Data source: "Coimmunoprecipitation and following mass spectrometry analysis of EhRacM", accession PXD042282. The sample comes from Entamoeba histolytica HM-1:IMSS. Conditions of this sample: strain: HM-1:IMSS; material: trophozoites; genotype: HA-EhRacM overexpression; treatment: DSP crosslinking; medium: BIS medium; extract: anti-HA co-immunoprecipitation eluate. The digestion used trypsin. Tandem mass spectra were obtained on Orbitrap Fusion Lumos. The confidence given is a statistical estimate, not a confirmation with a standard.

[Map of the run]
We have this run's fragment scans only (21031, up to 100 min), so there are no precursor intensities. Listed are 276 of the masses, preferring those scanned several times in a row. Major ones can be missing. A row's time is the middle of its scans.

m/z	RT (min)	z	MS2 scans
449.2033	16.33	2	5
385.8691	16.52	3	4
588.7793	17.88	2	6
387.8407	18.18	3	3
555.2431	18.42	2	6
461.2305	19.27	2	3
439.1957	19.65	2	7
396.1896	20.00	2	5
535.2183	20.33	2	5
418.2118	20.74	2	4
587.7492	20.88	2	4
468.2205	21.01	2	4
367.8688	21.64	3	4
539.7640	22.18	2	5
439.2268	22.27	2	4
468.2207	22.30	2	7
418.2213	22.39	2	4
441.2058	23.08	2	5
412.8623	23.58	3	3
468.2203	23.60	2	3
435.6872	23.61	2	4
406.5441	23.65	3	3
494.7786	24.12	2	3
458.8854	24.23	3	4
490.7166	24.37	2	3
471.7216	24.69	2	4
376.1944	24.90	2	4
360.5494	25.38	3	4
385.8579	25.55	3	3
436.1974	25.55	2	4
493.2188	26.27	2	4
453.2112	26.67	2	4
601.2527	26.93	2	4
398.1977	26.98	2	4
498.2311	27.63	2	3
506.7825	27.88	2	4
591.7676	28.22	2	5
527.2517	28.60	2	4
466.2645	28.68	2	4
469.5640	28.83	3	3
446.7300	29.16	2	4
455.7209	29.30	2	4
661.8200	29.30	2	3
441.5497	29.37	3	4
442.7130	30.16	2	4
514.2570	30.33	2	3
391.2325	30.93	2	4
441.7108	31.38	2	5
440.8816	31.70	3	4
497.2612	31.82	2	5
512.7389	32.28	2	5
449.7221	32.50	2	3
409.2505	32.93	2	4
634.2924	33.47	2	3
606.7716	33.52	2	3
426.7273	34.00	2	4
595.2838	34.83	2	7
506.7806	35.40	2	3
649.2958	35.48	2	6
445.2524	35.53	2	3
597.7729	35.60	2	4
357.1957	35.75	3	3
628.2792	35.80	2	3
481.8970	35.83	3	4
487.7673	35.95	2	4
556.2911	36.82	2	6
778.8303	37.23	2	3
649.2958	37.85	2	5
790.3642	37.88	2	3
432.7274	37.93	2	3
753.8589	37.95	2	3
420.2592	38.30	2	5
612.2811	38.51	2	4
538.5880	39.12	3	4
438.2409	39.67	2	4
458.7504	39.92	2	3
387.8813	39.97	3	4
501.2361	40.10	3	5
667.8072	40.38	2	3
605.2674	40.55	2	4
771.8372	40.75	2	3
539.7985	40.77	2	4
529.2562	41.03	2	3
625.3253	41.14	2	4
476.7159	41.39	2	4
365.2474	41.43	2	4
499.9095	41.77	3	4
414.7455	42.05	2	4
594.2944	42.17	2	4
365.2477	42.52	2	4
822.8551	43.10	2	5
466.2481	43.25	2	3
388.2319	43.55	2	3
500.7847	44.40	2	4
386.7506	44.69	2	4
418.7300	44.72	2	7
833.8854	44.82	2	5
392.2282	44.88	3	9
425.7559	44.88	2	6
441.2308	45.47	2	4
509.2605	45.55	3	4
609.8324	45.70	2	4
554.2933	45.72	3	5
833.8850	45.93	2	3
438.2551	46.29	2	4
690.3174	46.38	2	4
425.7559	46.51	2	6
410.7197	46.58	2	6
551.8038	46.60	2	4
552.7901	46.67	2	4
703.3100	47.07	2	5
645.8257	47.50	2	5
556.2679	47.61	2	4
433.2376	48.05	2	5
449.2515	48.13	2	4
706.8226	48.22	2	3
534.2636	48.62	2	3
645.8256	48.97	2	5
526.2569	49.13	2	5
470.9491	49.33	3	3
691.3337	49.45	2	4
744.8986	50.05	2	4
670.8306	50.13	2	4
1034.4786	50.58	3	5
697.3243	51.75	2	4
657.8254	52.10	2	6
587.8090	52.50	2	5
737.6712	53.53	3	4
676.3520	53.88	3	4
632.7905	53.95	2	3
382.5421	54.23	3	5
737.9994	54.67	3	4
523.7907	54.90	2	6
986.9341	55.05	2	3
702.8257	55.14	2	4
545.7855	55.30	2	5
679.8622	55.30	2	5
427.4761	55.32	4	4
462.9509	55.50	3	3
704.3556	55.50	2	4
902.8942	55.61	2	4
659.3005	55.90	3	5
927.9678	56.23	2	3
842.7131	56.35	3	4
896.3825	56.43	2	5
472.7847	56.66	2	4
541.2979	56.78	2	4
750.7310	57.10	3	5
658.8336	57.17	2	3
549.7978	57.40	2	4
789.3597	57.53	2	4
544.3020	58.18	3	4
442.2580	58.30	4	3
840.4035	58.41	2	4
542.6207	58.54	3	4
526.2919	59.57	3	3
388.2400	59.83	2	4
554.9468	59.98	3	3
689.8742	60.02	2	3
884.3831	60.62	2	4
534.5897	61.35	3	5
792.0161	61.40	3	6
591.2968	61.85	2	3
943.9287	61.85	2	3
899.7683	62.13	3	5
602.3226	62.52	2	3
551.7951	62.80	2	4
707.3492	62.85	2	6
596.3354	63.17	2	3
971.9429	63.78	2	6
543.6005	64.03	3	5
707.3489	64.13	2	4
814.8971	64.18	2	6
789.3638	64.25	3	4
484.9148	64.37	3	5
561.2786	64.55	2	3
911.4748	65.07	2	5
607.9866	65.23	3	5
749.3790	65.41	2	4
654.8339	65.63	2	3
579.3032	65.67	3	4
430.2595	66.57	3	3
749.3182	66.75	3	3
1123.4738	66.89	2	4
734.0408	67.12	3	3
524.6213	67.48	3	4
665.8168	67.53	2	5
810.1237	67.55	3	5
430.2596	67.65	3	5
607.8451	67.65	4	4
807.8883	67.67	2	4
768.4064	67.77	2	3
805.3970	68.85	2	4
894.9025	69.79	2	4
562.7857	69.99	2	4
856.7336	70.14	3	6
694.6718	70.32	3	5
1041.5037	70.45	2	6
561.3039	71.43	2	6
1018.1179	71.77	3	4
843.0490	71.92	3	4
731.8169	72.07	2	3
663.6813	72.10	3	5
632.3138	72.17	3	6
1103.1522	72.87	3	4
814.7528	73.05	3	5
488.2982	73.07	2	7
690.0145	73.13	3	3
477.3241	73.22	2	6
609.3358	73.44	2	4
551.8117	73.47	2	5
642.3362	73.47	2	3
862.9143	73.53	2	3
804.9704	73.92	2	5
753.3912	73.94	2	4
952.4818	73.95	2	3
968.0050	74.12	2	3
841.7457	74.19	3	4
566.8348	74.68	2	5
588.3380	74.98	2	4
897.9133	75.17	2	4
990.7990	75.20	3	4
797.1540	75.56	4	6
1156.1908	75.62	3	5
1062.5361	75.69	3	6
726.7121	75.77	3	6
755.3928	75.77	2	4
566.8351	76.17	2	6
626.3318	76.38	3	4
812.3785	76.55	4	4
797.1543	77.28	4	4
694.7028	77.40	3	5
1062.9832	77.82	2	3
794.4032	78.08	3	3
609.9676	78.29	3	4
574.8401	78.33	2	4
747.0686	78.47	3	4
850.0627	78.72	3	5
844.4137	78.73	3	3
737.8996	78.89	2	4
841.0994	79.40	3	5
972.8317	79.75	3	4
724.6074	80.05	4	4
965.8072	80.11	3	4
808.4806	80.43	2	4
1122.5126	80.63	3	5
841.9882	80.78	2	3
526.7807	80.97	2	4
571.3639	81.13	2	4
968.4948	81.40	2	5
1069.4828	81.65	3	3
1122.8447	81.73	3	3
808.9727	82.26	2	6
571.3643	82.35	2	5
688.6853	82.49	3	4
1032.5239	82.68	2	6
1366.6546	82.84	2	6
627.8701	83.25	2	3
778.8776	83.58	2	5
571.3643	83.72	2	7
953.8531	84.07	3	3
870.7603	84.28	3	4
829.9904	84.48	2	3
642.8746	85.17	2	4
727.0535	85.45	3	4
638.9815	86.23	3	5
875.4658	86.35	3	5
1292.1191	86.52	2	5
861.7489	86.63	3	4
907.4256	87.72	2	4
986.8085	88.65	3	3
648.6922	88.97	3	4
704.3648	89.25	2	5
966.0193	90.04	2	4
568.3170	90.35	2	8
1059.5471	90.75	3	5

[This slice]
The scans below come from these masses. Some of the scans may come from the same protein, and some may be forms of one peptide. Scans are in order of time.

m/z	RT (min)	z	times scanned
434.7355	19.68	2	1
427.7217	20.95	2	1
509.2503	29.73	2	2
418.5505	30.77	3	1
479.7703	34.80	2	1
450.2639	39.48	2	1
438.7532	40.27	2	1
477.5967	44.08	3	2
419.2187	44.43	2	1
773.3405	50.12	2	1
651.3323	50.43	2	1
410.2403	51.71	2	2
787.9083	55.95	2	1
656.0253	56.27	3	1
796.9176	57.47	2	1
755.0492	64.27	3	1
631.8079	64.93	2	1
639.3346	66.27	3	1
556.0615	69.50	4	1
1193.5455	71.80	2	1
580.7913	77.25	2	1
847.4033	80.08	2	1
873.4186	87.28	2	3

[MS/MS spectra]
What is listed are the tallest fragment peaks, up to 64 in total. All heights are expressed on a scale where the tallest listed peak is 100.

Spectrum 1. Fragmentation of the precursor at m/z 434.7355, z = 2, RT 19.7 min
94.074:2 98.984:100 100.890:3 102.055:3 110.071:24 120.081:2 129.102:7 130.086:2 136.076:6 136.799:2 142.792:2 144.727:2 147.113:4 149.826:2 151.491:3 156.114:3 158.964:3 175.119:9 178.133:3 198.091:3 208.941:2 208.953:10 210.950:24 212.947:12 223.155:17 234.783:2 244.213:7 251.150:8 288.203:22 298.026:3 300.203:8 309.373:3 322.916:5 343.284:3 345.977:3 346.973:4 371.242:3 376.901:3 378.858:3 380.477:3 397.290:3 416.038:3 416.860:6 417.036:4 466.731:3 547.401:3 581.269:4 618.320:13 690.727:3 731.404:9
Proposed sequence: HIQSDIR
Conf.: 95%
Annotation: 175.119 y1; 288.203 y2; 618.320 y5; 731.404 y6; 251.150 b2; 581.269 b5; 223.155 a2; 110.071 imm. H

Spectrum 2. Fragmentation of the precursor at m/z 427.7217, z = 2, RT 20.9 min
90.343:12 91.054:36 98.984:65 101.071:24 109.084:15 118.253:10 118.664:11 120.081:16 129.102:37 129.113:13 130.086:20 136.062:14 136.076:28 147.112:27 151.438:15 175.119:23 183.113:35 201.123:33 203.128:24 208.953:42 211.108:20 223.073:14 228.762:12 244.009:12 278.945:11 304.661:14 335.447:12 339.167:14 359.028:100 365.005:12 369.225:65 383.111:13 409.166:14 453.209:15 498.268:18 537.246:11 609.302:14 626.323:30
Proposed sequence: EVQEPPR
Conf.: 90%
Annotation: 175.119 y1; 369.225 y3; 498.268 y4; 626.323 y5; 609.302 y5-NH3; 304.661 y5-H2O²⁺; 211.108 b2-H2O; 339.167 b3-H2O; 201.123 a2; 101.071 imm. Q; 129.113 imm. R

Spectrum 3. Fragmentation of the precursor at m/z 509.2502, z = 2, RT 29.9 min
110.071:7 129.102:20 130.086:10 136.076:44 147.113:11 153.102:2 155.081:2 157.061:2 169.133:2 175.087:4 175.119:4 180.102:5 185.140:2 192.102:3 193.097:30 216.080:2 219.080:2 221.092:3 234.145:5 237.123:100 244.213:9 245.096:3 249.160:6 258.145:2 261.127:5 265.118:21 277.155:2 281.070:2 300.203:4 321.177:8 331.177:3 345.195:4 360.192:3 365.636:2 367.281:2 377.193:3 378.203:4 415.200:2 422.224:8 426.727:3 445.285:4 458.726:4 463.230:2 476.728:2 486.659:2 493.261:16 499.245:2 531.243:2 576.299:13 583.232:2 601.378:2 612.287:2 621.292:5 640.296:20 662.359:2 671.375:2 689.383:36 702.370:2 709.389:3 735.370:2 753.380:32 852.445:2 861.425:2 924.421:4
Proposed sequence: TYLM[+15.9949]ATSSK
Conf.: 99%
Annotation: 147.113 y1; 234.145 y2; 321.177 y3; 422.224 y4; 493.261 y5; 640.296 y6; 753.380 y7; 377.193 y7²⁺; 458.726 y8²⁺; 265.118 b2; 378.203 b3; 129.102 y1-H2O; 130.086 y1-NH3; 576.299 y6-CH4SO; 689.383 y7-CH4SO; 735.370 y7-H2O; 345.195 y7-CH4SO²⁺; 852.445 y8-CH4SO; 426.727 y8-CH4SO²⁺; 360.192 b3-H2O; 237.123 a2; 219.080 int. M[+15.9949]A; 249.160 int. YL-CO; 261.127 int. LM[+15.9949]; 277.155 int. YL; 136.076 imm. Y

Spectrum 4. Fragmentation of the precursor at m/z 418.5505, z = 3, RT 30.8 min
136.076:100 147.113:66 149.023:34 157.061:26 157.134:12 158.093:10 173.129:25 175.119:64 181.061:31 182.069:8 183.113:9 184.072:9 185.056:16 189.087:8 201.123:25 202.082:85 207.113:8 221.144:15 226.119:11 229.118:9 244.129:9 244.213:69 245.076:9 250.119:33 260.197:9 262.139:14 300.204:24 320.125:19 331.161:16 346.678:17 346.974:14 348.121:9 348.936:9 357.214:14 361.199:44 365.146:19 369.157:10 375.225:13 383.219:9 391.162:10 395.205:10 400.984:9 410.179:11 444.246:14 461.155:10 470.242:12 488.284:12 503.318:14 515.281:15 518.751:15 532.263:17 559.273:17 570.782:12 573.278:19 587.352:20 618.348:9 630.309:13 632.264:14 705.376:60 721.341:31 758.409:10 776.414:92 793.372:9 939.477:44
Proposed sequence: ISNYASDKIDK
Conf.: 99%
Annotation: 147.113 y1; 262.139 y2; 375.225 y3; 503.318 y4; 618.348 y5; 705.376 y6; 776.414 y7; 939.477 y8; 470.242 y8²⁺; 570.782 y10²⁺; 201.123 b2; 244.129 y2-H2O; 357.214 y3-H2O; 758.409 y7-H2O; 518.751 y9-NH3²⁺; 183.113 b2-H2O; 173.129 a2; 331.161 int. SDK; 365.146 int. SNY; 444.246 int. SDKI; 136.076 imm. Y

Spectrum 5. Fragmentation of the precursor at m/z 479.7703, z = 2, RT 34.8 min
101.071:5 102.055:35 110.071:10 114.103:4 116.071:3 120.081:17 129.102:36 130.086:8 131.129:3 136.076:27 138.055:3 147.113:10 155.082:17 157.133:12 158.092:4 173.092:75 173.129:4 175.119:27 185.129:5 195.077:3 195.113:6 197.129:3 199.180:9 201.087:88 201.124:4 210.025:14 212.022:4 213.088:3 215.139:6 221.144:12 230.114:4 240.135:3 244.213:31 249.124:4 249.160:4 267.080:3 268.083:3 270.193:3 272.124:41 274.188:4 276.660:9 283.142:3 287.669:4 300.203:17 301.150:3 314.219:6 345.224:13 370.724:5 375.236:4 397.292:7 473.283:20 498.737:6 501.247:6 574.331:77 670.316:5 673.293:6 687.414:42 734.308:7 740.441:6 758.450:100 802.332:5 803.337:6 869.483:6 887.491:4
Proposed sequence: AEALTQAVR
Conf.: 99%
Annotation: 175.119 y1; 274.188 y2; 345.224 y3; 473.283 y4; 574.331 y5; 287.669 y5²⁺; 687.414 y6; 758.450 y7; 887.491 y8; 201.087 b2; 272.124 b3; 158.092 y1-NH3; 740.441 y7-H2O; 370.724 y7-H2O²⁺; 869.483 y8-H2O; 173.092 a2; 157.133 int. AL-CO; 185.129 int. AL; 197.129 int. LT-H2O; 215.139 int. LT; 230.114 int. TQ; 283.142 int. TQA-H2O; 301.150 int. TQA; 101.071 imm. Q; 102.055 imm. E

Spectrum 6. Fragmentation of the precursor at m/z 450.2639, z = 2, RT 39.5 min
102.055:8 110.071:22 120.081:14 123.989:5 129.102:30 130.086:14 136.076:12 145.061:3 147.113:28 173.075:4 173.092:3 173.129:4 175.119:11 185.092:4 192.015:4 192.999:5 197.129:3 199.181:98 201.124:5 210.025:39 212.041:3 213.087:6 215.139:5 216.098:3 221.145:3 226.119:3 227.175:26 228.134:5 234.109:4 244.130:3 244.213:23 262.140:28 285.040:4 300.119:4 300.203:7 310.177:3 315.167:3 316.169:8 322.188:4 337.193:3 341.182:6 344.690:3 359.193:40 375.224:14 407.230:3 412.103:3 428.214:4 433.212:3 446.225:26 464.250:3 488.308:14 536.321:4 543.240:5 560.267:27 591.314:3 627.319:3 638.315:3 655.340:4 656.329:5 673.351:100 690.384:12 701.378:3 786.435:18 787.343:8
Proposed sequence: LLSINPDK
Conf.: 40%
Runners-up: IIISPNDK (prob. 30%); IIISNPDK (prob. 10%)
Annotation (best match): 147.113 y1; 262.140 y2; 359.193 y3; 673.351 y6; 786.435 y7; 227.175 b2; 129.102 y1-H2O; 130.086 y1-NH3; 244.130 y2-H2O; 341.182 y3-H2O; 655.340 y6-H2O; 656.329 y6-NH3; 199.181 a2; 173.129 int. LS-CO; 185.092 int. PD-CO; 201.124 int. LS; 213.087 int. PD; 228.134 int. IN; 315.167 int. SIN

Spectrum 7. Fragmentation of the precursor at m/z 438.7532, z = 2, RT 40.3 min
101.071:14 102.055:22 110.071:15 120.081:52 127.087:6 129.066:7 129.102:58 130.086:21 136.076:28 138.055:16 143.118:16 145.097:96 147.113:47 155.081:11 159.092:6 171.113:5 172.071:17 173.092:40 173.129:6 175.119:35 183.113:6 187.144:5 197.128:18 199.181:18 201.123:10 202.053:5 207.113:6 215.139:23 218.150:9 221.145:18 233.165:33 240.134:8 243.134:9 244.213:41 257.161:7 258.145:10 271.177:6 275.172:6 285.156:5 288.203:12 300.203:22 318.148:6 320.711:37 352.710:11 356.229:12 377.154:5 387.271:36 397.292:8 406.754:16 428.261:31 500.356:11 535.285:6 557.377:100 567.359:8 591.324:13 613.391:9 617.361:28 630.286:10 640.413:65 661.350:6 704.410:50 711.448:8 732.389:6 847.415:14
Proposed sequence: TAM[+15.9949]GIVLR
Conf.: 99%
Annotation: 175.119 y1; 288.203 y2; 387.271 y3; 500.356 y4; 557.377 y5; 704.410 y6; 352.710 y6²⁺; 173.092 b2; 271.177 y2-NH3; 640.413 y6-CH4SO; 320.711 y6-CH4SO²⁺; 711.448 y7-CH4SO; 155.081 b2-H2O; 145.097 a2; 406.754 precursor-CH4SO²⁺; 318.148 int. M[+15.9949]GI

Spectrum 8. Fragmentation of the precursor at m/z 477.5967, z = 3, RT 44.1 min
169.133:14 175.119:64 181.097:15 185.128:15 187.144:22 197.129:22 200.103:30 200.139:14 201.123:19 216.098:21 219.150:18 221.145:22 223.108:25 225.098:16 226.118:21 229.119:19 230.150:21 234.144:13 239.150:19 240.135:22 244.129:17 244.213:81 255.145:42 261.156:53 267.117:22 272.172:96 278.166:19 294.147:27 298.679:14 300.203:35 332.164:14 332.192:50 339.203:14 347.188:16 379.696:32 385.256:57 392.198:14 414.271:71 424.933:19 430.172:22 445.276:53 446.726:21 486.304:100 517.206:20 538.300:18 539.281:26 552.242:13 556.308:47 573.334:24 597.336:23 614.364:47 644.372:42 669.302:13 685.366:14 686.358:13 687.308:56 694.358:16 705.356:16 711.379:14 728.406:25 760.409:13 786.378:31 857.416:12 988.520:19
Proposed sequence: QKVEAFNQTLPR
Conf.: 99%
Annotation: 175.119 y1; 272.172 y2; 385.256 y3; 486.304 y4; 614.364 y5; 728.406 y6; 556.308 b5; 255.145 y2-NH3; 597.336 y5-NH3; 298.679 y5-H2O²⁺; 711.379 y6-NH3; 239.150 b2-H2O; 240.135 b2-NH3; 339.203 b3-NH3; 538.300 b5-H2O; 539.281 b5-NH3; 685.366 b6-H2O; 686.358 b6-NH3
Likely co-fragmented peptide: YEHSLGVAQLANK, charge 3, m/z 477.25; its peaks: 261.156 y2; 332.192 y3; 430.172 b3; 445.276 y4; 517.206 b4; 573.334 y5; 644.372 y6; 687.308 b6; 786.378 b7; 857.416 b8

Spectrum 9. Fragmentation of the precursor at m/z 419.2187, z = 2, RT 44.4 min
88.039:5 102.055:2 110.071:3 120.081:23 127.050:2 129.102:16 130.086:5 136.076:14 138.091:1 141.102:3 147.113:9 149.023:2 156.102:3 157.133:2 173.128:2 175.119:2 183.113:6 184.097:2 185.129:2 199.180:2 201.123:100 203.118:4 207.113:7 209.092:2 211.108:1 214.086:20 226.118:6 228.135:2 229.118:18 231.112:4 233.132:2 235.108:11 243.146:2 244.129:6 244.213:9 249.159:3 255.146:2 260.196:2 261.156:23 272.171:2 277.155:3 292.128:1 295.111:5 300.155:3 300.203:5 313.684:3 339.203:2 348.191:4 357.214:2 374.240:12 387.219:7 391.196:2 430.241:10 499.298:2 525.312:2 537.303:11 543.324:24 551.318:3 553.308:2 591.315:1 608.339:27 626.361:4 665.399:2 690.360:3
Proposed sequence: FM[+15.9949]LGTPR
Conf.: 99%
Annotation: 175.119 y1; 272.171 y2; 430.241 y4; 543.324 y5; 690.360 y6; 295.111 b2; 255.146 y2-NH3; 207.113 y4-NH3²⁺; 525.312 y5-H2O; 626.361 y6-CH4SO; 231.112 b2-CH4SO; 387.219 precursor-CH4SO²⁺; 120.081 imm. F
Likely co-fragmented peptide: DLAYLNK, charge 2, m/z 418.73; its peaks: 147.113 y1; 229.118 b2; 261.156 y2; 300.155 b3; 374.240 y3; 537.303 y4; 608.339 y5

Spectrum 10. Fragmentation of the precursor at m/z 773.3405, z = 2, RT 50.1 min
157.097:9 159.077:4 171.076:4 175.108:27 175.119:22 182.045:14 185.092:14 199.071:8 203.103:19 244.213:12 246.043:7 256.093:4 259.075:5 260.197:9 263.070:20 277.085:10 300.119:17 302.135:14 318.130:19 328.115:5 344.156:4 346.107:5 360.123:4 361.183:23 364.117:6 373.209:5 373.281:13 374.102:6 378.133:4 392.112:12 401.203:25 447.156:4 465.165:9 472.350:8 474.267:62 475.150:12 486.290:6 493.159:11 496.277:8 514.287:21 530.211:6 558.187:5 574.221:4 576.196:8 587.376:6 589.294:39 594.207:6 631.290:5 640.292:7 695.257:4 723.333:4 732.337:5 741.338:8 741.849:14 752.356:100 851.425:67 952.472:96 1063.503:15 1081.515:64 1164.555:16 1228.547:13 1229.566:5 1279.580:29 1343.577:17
Proposed sequence: TTDM[+15.9949]ETVYDLGER
Conf.: 99%
Annotation: 175.119 y1; 361.183 y3; 474.267 y4; 589.294 y5; 752.356 y6; 851.425 y7; 952.472 y8; 1081.515 y9; 1228.547 y10; 1343.577 y11; 203.103 b2; 318.130 b3; 465.165 b4; 594.207 b5; 695.257 b6; 344.156 y3-NH3; 1063.503 y9-H2O; 1164.555 y10-CH4SO; 1279.580 y11-CH4SO; 185.092 b2-H2O; 300.119 b3-H2O; 447.156 b4-H2O; 530.211 b5-CH4SO; 576.196 b5-H2O; 175.108 a2; 741.338 precursor-CH4SO²⁺; 259.075 int. M[+15.9949]E-H2O; 263.070 int. DM[+15.9949]; 277.085 int. M[+15.9949]E; 346.107 int. TDM[+15.9949]-H2O; 360.123 int. M[+15.9949]ET-H2O; 364.117 int. TDM[+15.9949]; 374.102 int. DM[+15.9949]E-H2O; 378.133 int. M[+15.9949]ET; 392.112 int. DM[+15.9949]E; 493.159 int. TDM[+15.9949]E

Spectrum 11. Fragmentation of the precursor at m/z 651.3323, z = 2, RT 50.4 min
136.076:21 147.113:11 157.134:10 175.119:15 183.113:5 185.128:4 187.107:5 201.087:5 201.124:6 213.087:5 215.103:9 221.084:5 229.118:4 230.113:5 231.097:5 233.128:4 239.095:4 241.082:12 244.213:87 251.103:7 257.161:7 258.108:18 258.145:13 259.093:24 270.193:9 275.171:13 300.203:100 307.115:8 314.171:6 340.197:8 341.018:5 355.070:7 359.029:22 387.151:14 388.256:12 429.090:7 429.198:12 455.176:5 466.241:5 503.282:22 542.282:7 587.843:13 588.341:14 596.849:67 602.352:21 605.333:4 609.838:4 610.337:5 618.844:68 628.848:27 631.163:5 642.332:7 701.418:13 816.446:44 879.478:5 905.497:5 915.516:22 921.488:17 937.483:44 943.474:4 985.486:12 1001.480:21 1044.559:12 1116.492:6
Proposed sequence: GAEEVDVVDIQK
Conf.: 99%
Annotation: 147.113 y1; 275.171 y2; 388.256 y3; 503.282 y4; 602.352 y5; 701.418 y6; 816.446 y7; 915.516 y8; 1044.559 y9; 258.108 b3; 387.151 b4; 257.161 y2-H2O; 258.145 y2-NH3; 230.113 a3; 642.332 precursor-H2O²⁺; 314.171 int. VDV; 429.198 int. AEEV

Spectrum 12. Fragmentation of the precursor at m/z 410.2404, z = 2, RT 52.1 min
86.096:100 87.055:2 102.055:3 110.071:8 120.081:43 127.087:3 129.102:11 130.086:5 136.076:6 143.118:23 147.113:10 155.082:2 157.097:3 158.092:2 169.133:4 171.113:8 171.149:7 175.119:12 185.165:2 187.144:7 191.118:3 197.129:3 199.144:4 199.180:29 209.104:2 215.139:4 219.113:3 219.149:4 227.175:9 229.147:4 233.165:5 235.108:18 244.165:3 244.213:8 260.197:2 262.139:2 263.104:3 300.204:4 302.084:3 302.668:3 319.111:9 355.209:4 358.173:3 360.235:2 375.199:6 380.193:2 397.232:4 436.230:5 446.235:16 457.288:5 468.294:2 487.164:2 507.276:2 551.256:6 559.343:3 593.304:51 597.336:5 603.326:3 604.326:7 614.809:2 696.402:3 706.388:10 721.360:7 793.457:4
Proposed sequence: LLFAAER
Conf.: 99%
Annotation: 175.119 y1; 375.199 y3; 446.235 y4; 593.304 y5; 706.388 y6; 227.175 b2; 158.092 y1-NH3; 358.173 y3-NH3; 199.180 a2; 191.118 int. FA-CO; 219.113 int. FA; 86.096 imm. L/I; 102.055 imm. E; 120.081 imm. F

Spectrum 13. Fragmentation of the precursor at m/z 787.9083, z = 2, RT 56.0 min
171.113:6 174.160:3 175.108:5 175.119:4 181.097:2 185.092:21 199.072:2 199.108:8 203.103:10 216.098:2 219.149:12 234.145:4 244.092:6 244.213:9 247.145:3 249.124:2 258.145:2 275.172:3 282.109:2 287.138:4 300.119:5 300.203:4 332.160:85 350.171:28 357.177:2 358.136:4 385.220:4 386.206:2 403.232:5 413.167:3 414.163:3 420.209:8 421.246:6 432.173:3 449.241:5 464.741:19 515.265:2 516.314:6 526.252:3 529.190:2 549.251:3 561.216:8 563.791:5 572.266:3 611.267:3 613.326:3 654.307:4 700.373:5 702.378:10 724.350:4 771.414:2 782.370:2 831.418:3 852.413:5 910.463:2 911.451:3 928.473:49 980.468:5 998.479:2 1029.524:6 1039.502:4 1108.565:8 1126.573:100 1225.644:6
Proposed sequence: TTFVPTPEGELQQK
Conf.: 99%
Annotation: 275.172 y2; 403.232 y3; 516.314 y4; 702.378 y6; 831.418 y7; 928.473 y8; 464.741 y8²⁺; 1029.524 y9; 515.265 y9²⁺; 1126.573 y10; 563.791 y10²⁺; 1225.644 y11; 613.326 y11²⁺; 203.103 b2; 350.171 b3; 449.241 b4; 258.145 y2-NH3; 385.220 y3-H2O; 386.206 y3-NH3; 910.463 y8-H2O; 911.451 y8-NH3; 1108.565 y10-H2O; 185.092 b2-H2O; 332.160 b3-H2O; 175.108 a2; 421.246 a4; 171.113 int. PT-CO; 181.097 int. PT-H2O; 199.108 int. PT; 219.149 int. FV-CO; 247.145 int. FV; 249.124 int. TF; 413.167 int. PEGE; 526.252 int. PEGEL; 611.267 int. PTPEGE; 654.307 int. PEGELQ

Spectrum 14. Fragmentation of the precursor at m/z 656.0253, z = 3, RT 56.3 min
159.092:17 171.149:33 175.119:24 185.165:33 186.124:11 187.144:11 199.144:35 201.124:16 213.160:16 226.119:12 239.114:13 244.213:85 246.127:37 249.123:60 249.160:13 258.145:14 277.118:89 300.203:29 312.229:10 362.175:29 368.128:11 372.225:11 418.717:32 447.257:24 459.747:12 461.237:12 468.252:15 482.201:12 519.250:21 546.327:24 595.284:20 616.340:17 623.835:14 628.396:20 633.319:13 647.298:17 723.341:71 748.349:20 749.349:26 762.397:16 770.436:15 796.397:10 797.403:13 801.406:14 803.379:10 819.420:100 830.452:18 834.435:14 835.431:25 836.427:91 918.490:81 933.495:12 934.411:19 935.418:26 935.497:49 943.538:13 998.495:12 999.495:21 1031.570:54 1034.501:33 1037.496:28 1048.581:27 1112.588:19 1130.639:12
Proposed sequence: THENLQLVIVGTDVGKDK
Conf.: 99%
Annotation: 447.257 y4; 546.327 y5; 762.397 y7; 819.420 y8; 918.490 y9; 459.747 y9²⁺; 1031.570 y10; 1130.639 y11; 239.114 b2; 482.201 b4; 595.284 b5; 723.341 b6; 362.175 b6²⁺; 836.427 b7; 418.717 b7²⁺; 935.497 b8; 468.252 b8²⁺; 1048.581 b9; 372.225 y3-H2O; 801.406 y8-H2O; 185.165 int. LV-CO; 186.124 int. GK; 213.160 int. LV; 258.145 int. VGT; 312.229 int. VIV

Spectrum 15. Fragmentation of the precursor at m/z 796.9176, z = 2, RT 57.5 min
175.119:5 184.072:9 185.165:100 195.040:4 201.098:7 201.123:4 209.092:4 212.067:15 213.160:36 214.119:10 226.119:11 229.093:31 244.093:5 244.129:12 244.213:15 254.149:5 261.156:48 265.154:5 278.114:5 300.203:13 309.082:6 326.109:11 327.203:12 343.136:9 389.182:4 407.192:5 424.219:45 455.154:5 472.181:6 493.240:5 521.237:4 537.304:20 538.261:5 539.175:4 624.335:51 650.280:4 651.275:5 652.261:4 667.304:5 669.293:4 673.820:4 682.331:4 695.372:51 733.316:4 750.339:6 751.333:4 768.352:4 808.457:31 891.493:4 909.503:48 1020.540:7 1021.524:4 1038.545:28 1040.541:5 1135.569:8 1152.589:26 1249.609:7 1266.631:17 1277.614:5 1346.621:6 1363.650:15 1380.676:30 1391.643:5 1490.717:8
Proposed sequence: LVNNNETLASLYNK
Conf.: 99%
Annotation: 261.156 y2; 424.219 y3; 537.304 y4; 624.335 y5; 695.372 y6; 808.457 y7; 909.503 y8; 1038.545 y9; 1152.589 y10; 1266.631 y11; 1380.676 y12; 213.160 b2; 327.203 b3; 244.129 y2-NH3; 407.192 y3-NH3; 891.493 y8-H2O; 1020.540 y9-H2O; 1021.524 y9-NH3; 1135.569 y10-NH3; 1249.609 y11-NH3; 1363.650 y12-NH3; 682.331 y12-NH3²⁺; 538.261 b5-NH3; 667.304 b6-NH3; 768.352 b7-NH3; 185.165 a2; 201.098 int. NN-CO; 201.123 int. SL; 214.119 int. VN; 229.093 int. NN; 244.093 int. NE; 278.114 int. YN; 343.136 int. NNN; 472.181 int. NNNE

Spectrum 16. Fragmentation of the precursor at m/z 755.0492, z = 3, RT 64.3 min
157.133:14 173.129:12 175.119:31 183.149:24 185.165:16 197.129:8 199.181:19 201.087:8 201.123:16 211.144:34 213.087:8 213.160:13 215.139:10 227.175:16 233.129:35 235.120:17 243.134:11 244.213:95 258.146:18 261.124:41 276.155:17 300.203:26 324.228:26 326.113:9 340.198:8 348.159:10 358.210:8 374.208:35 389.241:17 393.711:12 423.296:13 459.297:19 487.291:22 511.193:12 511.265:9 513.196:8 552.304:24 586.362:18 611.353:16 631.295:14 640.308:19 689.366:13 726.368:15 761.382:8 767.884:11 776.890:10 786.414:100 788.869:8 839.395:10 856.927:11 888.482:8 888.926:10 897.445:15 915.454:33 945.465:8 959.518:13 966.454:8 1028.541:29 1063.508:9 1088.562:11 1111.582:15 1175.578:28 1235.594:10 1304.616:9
Proposed sequence: YPLIVTSNAEM[+15.9949]IEPHYIEK
Conf.: 98%
Annotation: 276.155 y2; 389.241 y3; 552.304 y4; 689.366 y5; 786.414 y6; 393.711 y6²⁺; 915.454 y7; 1028.541 y8; 1175.578 y9; 1304.616 y10; 788.869 y13²⁺; 839.395 y14²⁺; 888.926 y15²⁺; 945.465 y16²⁺; 261.124 b2; 374.208 b3; 487.291 b4; 586.362 b5; 888.482 b8; 959.518 b9; 1088.562 b10; 1235.594 b11; 258.146 y2-H2O; 897.445 y7-H2O; 1111.582 y9-CH4SO; 856.927 y15-CH4SO²⁺; 233.129 a2; 459.297 a4; 173.129 int. VT-CO; 183.149 int. PL-CO; 185.165 int. IV-CO; 199.181 int. LI-CO; 201.087 int. AE; 201.123 int. VT; 211.144 int. PL; 213.160 int. IV; 215.139 int. IE-CO; 227.175 int. LI; 235.120 int. PH; 243.134 int. IE; 324.228 int. PLI; 423.296 int. PLIV; 511.265 int. PHYI; 640.308 int. PHYIE

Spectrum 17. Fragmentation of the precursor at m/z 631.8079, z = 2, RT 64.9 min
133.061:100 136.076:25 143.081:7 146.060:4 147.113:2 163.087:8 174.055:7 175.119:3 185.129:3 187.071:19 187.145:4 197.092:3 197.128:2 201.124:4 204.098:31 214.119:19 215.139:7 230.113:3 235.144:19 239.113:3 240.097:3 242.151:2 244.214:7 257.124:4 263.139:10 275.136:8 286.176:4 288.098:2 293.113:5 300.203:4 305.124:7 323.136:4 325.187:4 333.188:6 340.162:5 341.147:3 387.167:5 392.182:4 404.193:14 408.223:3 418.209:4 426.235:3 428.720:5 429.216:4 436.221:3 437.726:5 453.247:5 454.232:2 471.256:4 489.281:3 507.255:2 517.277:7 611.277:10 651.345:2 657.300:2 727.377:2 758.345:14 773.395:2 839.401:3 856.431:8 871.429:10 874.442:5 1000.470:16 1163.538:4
Proposed sequence: VYELFYDASR
Conf.: 99%
Annotation: 175.119 y1; 333.188 y3; 611.277 y5; 758.345 y6; 871.429 y7; 436.221 y7²⁺; 1000.470 y8; 1163.538 y9; 263.139 b2; 392.182 b3; 235.144 a2; 136.076 imm. Y

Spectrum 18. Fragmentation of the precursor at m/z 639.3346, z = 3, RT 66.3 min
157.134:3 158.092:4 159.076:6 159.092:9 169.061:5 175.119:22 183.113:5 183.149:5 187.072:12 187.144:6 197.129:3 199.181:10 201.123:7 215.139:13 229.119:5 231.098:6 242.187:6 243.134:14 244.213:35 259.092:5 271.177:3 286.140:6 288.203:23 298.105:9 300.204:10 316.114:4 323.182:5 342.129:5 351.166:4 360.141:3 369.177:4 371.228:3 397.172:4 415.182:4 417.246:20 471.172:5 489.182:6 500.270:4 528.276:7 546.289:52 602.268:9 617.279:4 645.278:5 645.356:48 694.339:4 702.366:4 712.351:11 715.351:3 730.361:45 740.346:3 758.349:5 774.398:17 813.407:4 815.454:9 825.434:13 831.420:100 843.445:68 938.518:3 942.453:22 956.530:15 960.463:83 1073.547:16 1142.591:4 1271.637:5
Proposed sequence: IKEETEIIEGEVEELR
Conf.: 99%
Annotation: 175.119 y1; 288.203 y2; 417.246 y3; 546.289 y4; 645.356 y5; 323.182 y5²⁺; 774.398 y6; 831.420 y7; 960.463 y8; 1073.547 y9; 242.187 b2; 371.228 b3; 500.270 b4; 730.361 b6; 843.445 b7; 956.530 b8; 1142.591 b10; 1271.637 b11; 158.092 y1-NH3; 271.177 y2-NH3; 528.276 y4-H2O; 813.407 y7-H2O; 942.453 y8-H2O; 712.351 b6-H2O; 825.434 b7-H2O; 938.518 b8-H2O; 702.366 a6; 815.454 a7; 159.076 int. EG-CO; 169.061 int. EG-H2O; 187.072 int. EG; 201.123 int. EV-CO; 215.139 int. EI-CO; 229.119 int. EV; 231.098 int. ET; 243.134 int. EI; 259.092 int. EE; 286.140 int. GEV; 298.105 int. EGE-H2O; 316.114 int. EGE; 342.129 int. EET-H2O; 360.141 int. EET; 415.182 int. EGEV; 489.182 int. EETE

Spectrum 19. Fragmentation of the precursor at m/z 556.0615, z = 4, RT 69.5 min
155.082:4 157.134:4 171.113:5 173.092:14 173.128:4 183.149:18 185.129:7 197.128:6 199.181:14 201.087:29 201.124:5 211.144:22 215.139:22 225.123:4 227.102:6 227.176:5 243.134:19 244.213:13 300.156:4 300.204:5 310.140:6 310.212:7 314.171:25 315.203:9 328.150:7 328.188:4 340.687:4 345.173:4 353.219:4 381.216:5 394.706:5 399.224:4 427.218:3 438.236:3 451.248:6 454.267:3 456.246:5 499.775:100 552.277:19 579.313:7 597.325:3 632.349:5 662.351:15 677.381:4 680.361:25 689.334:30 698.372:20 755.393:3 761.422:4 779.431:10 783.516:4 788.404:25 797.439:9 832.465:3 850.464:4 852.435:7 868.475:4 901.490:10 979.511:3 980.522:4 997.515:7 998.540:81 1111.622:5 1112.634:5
Proposed sequence: ELKPETVAEIIPLVHGQGYK
Conf.: 99%
Annotation: 552.277 y5; 689.334 y6; 345.173 y6²⁺; 788.404 y7; 394.706 y7²⁺; 901.490 y8; 451.248 y8²⁺; 998.540 y9; 499.775 y9²⁺; 1111.622 y10; 677.381 y12²⁺; 243.134 b2; 597.325 b5; 698.372 b6; 797.439 b7; 399.224 b7²⁺; 868.475 b8; 997.515 b9; 225.123 b2-H2O; 353.219 b3-H2O; 579.313 b5-H2O; 680.361 b6-H2O; 340.687 b6-H2O²⁺; 779.431 b7-H2O; 850.464 b8-H2O; 979.511 b9-H2O; 215.139 a2; 171.113 int. VA; 173.092 int. AE-CO; 173.128 int. TV-CO; 183.149 int. IP-CO; 199.181 int. II-CO; 201.087 int. AE; 201.124 int. TV; 211.144 int. IP; 227.102 int. PE; 227.176 int. II; 300.156 int. VAE; 310.140 int. PET-H2O; 310.212 int. PLV; 314.171 int. AEI; 328.150 int. PET; 427.218 int. PETV; 456.246 int. KPET; 632.349 int. PLVHGQ; 1112.634 y10 isotope

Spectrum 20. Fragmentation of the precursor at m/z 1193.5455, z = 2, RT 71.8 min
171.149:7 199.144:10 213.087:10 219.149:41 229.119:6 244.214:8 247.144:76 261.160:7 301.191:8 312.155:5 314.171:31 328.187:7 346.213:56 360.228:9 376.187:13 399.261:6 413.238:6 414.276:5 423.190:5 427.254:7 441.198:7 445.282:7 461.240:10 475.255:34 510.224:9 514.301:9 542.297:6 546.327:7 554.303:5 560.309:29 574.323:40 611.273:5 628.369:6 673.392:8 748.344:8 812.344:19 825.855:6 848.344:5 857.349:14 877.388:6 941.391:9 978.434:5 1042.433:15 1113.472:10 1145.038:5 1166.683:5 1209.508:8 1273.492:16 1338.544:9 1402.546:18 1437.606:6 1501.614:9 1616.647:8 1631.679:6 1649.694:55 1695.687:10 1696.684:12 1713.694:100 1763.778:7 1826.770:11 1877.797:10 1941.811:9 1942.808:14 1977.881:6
Proposed sequence: FVVVDLPDVEC[+57.0215]ATESNTSM[+15.9949]EK
Conf.: 99%
Annotation: 423.190 y3; 510.224 y4; 611.273 y5; 812.344 y7; 941.391 y8; 1042.433 y9; 1113.472 y10; 1273.492 y11; 1402.546 y12; 1501.614 y13; 1616.647 y14; 1713.694 y15; 857.349 y15²⁺; 1826.770 y16; 1941.811 y17; 247.144 b2; 346.213 b3; 445.282 b4; 560.309 b5; 673.392 b6; 748.344 y7-CH4SO; 877.388 y8-CH4SO; 978.434 y9-CH4SO; 1209.508 y11-CH4SO; 1338.544 y12-CH4SO; 1649.694 y15-CH4SO; 1695.687 y15-H2O; 1696.684 y15-NH3; 848.344 y15-H2O²⁺; 1877.797 y17-CH4SO; 542.297 b5-H2O; 219.149 a2; 171.149 int. VV-CO; 199.144 int. VV; 213.087 int. PD; 229.119 int. DL; 312.155 int. PDV; 314.171 int. VVD; 328.187 int. VDL; 413.238 int. VVVD; 427.254 int. VVDL; 441.198 int. DLPD; 1942.808 y17 isotope

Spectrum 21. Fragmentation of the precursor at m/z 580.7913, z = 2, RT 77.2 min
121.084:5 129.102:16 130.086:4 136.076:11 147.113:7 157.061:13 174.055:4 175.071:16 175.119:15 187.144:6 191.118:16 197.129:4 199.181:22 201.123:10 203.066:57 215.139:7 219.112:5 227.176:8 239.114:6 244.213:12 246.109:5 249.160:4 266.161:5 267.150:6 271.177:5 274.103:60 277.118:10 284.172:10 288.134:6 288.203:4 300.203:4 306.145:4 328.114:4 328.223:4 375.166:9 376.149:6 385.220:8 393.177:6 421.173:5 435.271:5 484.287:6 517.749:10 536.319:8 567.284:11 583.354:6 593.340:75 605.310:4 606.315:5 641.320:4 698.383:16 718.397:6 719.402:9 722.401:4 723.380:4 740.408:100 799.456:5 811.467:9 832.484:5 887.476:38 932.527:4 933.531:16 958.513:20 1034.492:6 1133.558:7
Proposed sequence: SDAFFGTFLR
Conf.: 99%
Annotation: 175.119 y1; 288.203 y2; 435.271 y3; 536.319 y4; 593.340 y5; 740.408 y6; 887.476 y7; 958.513 y8; 203.066 b2; 274.103 b3; 421.173 b4; 271.177 y2-NH3; 722.401 y6-H2O; 723.380 y6-NH3; 175.071 a2; 246.109 a3; 393.177 a4; 191.118 int. AF-CO; 219.112 int. AF; 288.134 int. FGT-H2O; 306.145 int. FGT
Likely co-fragmented peptide: LKHEQPDDAVFEVIDVVTHK, charge 4, m/z 580.56; its peaks: 147.113 y1; 284.172 y2; 385.220 y3; 484.287 y4; 583.354 y5; 698.383 y6; 811.467 y7; 1034.492 b9; 1133.558 b10

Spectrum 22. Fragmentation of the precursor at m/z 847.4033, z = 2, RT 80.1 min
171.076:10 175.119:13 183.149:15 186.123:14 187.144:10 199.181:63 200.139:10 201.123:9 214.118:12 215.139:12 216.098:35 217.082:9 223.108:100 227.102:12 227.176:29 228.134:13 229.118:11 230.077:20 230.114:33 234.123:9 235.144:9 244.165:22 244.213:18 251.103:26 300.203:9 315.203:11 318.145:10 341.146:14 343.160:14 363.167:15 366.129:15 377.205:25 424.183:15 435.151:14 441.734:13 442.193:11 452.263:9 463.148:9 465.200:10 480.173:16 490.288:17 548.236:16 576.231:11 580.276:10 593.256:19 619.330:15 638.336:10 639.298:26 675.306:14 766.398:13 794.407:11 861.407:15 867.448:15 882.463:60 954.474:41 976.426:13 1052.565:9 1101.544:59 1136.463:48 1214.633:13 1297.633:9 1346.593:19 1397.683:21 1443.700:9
Proposed sequence: SYDNLFSTFELTEK
Conf.: 99%
Annotation: 377.205 y3; 490.288 y4; 619.330 y5; 766.398 y6; 867.448 y7; 954.474 y8; 1101.544 y9; 1214.633 y10; 1443.700 y12; 251.103 b2; 366.129 b3; 480.173 b4; 593.256 b5; 463.148 b4-NH3; 576.231 b5-NH3; 223.108 a2; 343.160 int. DNL; 465.200 int. STFE
Likely co-fragmented peptide: LITNFPENTITDEGIPFWHAPK, charge 3, m/z 847.43; its peaks: 227.176 b2; 244.165 y2; 315.203 y3; 452.263 y4; 638.336 y5; 882.463 y7; 1052.565 y9; 1397.683 y12

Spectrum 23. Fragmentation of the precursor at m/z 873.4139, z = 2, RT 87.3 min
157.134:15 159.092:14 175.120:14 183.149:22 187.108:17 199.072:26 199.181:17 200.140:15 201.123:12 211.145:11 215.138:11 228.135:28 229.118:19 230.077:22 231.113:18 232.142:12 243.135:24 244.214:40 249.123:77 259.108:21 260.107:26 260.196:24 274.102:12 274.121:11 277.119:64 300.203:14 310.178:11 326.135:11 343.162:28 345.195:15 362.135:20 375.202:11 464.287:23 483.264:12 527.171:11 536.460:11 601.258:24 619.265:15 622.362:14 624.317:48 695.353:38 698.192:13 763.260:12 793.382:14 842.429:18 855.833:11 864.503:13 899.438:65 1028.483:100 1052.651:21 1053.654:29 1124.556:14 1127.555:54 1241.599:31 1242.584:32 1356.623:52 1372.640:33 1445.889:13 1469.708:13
Proposed sequence: EFINDVEGFAC[+57.0215]GFLK
Conf.: 99%
Annotation: 260.196 y2; 464.287 y4; 624.317 y5; 695.353 y6; 842.429 y7; 899.438 y8; 1028.483 y9; 1127.555 y10; 1242.584 y11; 1356.623 y12; 1469.708 y13; 277.119 b2; 619.265 b5; 259.108 b2-H2O; 601.258 b5-H2O; 249.123 a2; 200.140 int. IN-CO; 201.123 int. VE-CO; 228.135 int. IN; 229.118 int. VE; 230.077 int. ND; 343.162 int. IND; 375.202 int. FIN

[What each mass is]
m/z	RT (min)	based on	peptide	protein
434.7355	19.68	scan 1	HIQSDIR	RuvB-like helicase (C4M7P4)
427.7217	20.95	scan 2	EVQEPPR	Long-chain-fatty-acid--CoA ligase, putative (C4M3Z2)
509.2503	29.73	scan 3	TYLM[+15.9949]ATSSK	Long-chain-fatty-acid--CoA ligase, putative (C4M3Z2)
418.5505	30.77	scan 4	ISNYASDKIDK	Long-chain-fatty-acid--CoA ligase, putative (C4M3Z2)
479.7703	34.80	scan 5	AEALTQAVR	RuvB-like helicase (C4M7P4)
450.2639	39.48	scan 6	LLSINPDK (only a guess)	-
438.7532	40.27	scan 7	TAM[+15.9949]GIVLR	RuvB-like helicase (C4M7P4)
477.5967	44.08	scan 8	QKVEAFNQTLPR	Long-chain-fatty-acid--CoA ligase, putative (C4M3Z2)
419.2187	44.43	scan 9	FM[+15.9949]LGTPR	Long-chain-fatty-acid--CoA ligase, putative (C4M3Z2)
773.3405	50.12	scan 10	TTDM[+15.9949]ETVYDLGER	RuvB-like helicase (C4M7P4)
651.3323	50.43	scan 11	GAEEVDVVDIQK	RuvB-like helicase (C4M7P4)
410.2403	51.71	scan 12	LLFAAER	Uncharacterized protein (C4M302)
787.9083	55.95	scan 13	TTFVPTPEGELQQK	RuvB-like helicase (C4M7P4)
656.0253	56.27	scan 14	THENLQLVIVGTDVGKDK	Long-chain-fatty-acid--CoA ligase, putative (C4M3Z2)
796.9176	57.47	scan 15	LVNNNETLASLYNK	Long-chain-fatty-acid--CoA ligase, putative (C4M3Z2)
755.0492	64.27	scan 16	YPLIVTSNAEM[+15.9949]IEPHYIEK	Long-chain-fatty-acid--CoA ligase, putative (C4M3Z2)
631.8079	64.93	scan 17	VYELFYDASR	RuvB-like helicase (C4M7P4)
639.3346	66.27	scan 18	IKEETEIIEGEVEELR	RuvB-like helicase (C4M7P4)
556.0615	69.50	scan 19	ELKPETVAEIIPLVHGQGYK	Long-chain-fatty-acid--CoA ligase, putative (C4M3Z2)
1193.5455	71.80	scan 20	FVVVDLPDVEC[+57.0215]ATESNTSM[+15.9949]EK	Long-chain-fatty-acid--CoA ligase, putative (C4M3Z2)
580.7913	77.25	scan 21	SDAFFGTFLR	Long-chain-fatty-acid--CoA ligase, putative (C4M3Z2)
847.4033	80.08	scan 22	SYDNLFSTFELTEK	Uncharacterized protein (C4M302)
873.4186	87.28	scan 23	EFINDVEGFAC[+57.0215]GFLK	Long-chain-fatty-acid--CoA ligase, putative (C4M3Z2)

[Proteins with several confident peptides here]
- Scans 1, 5, 7, 10, 11, 13, 17 and 18: 8 peptides of RuvB-like helicase (EHI_091070, C4M7P4). These scans cover residues 53-60, 115-123, 130-145, 162-174, 219-232, 414-435 and 439-445 of its 449 residues.
- Scans 2, 3, 4, 8, 9, 14, 15, 16, 19, 20, 21 and 23: 12 peptides of Long-chain-fatty-acid--CoA ligase, putative (EHI_185240, C4M3Z2). These scans cover residues 108-114, 145-158, 181-195, 265-282, 306-325, 403-409, 414-424, 570-578, 594-612, 660-681 and 688-708 of its 774 residues.
- Scans 12 and 22: 2 peptides of Uncharacterized protein (EHI_074130, C4M302). These scans cover residues 60-66 and 292-305 of its 367 residues.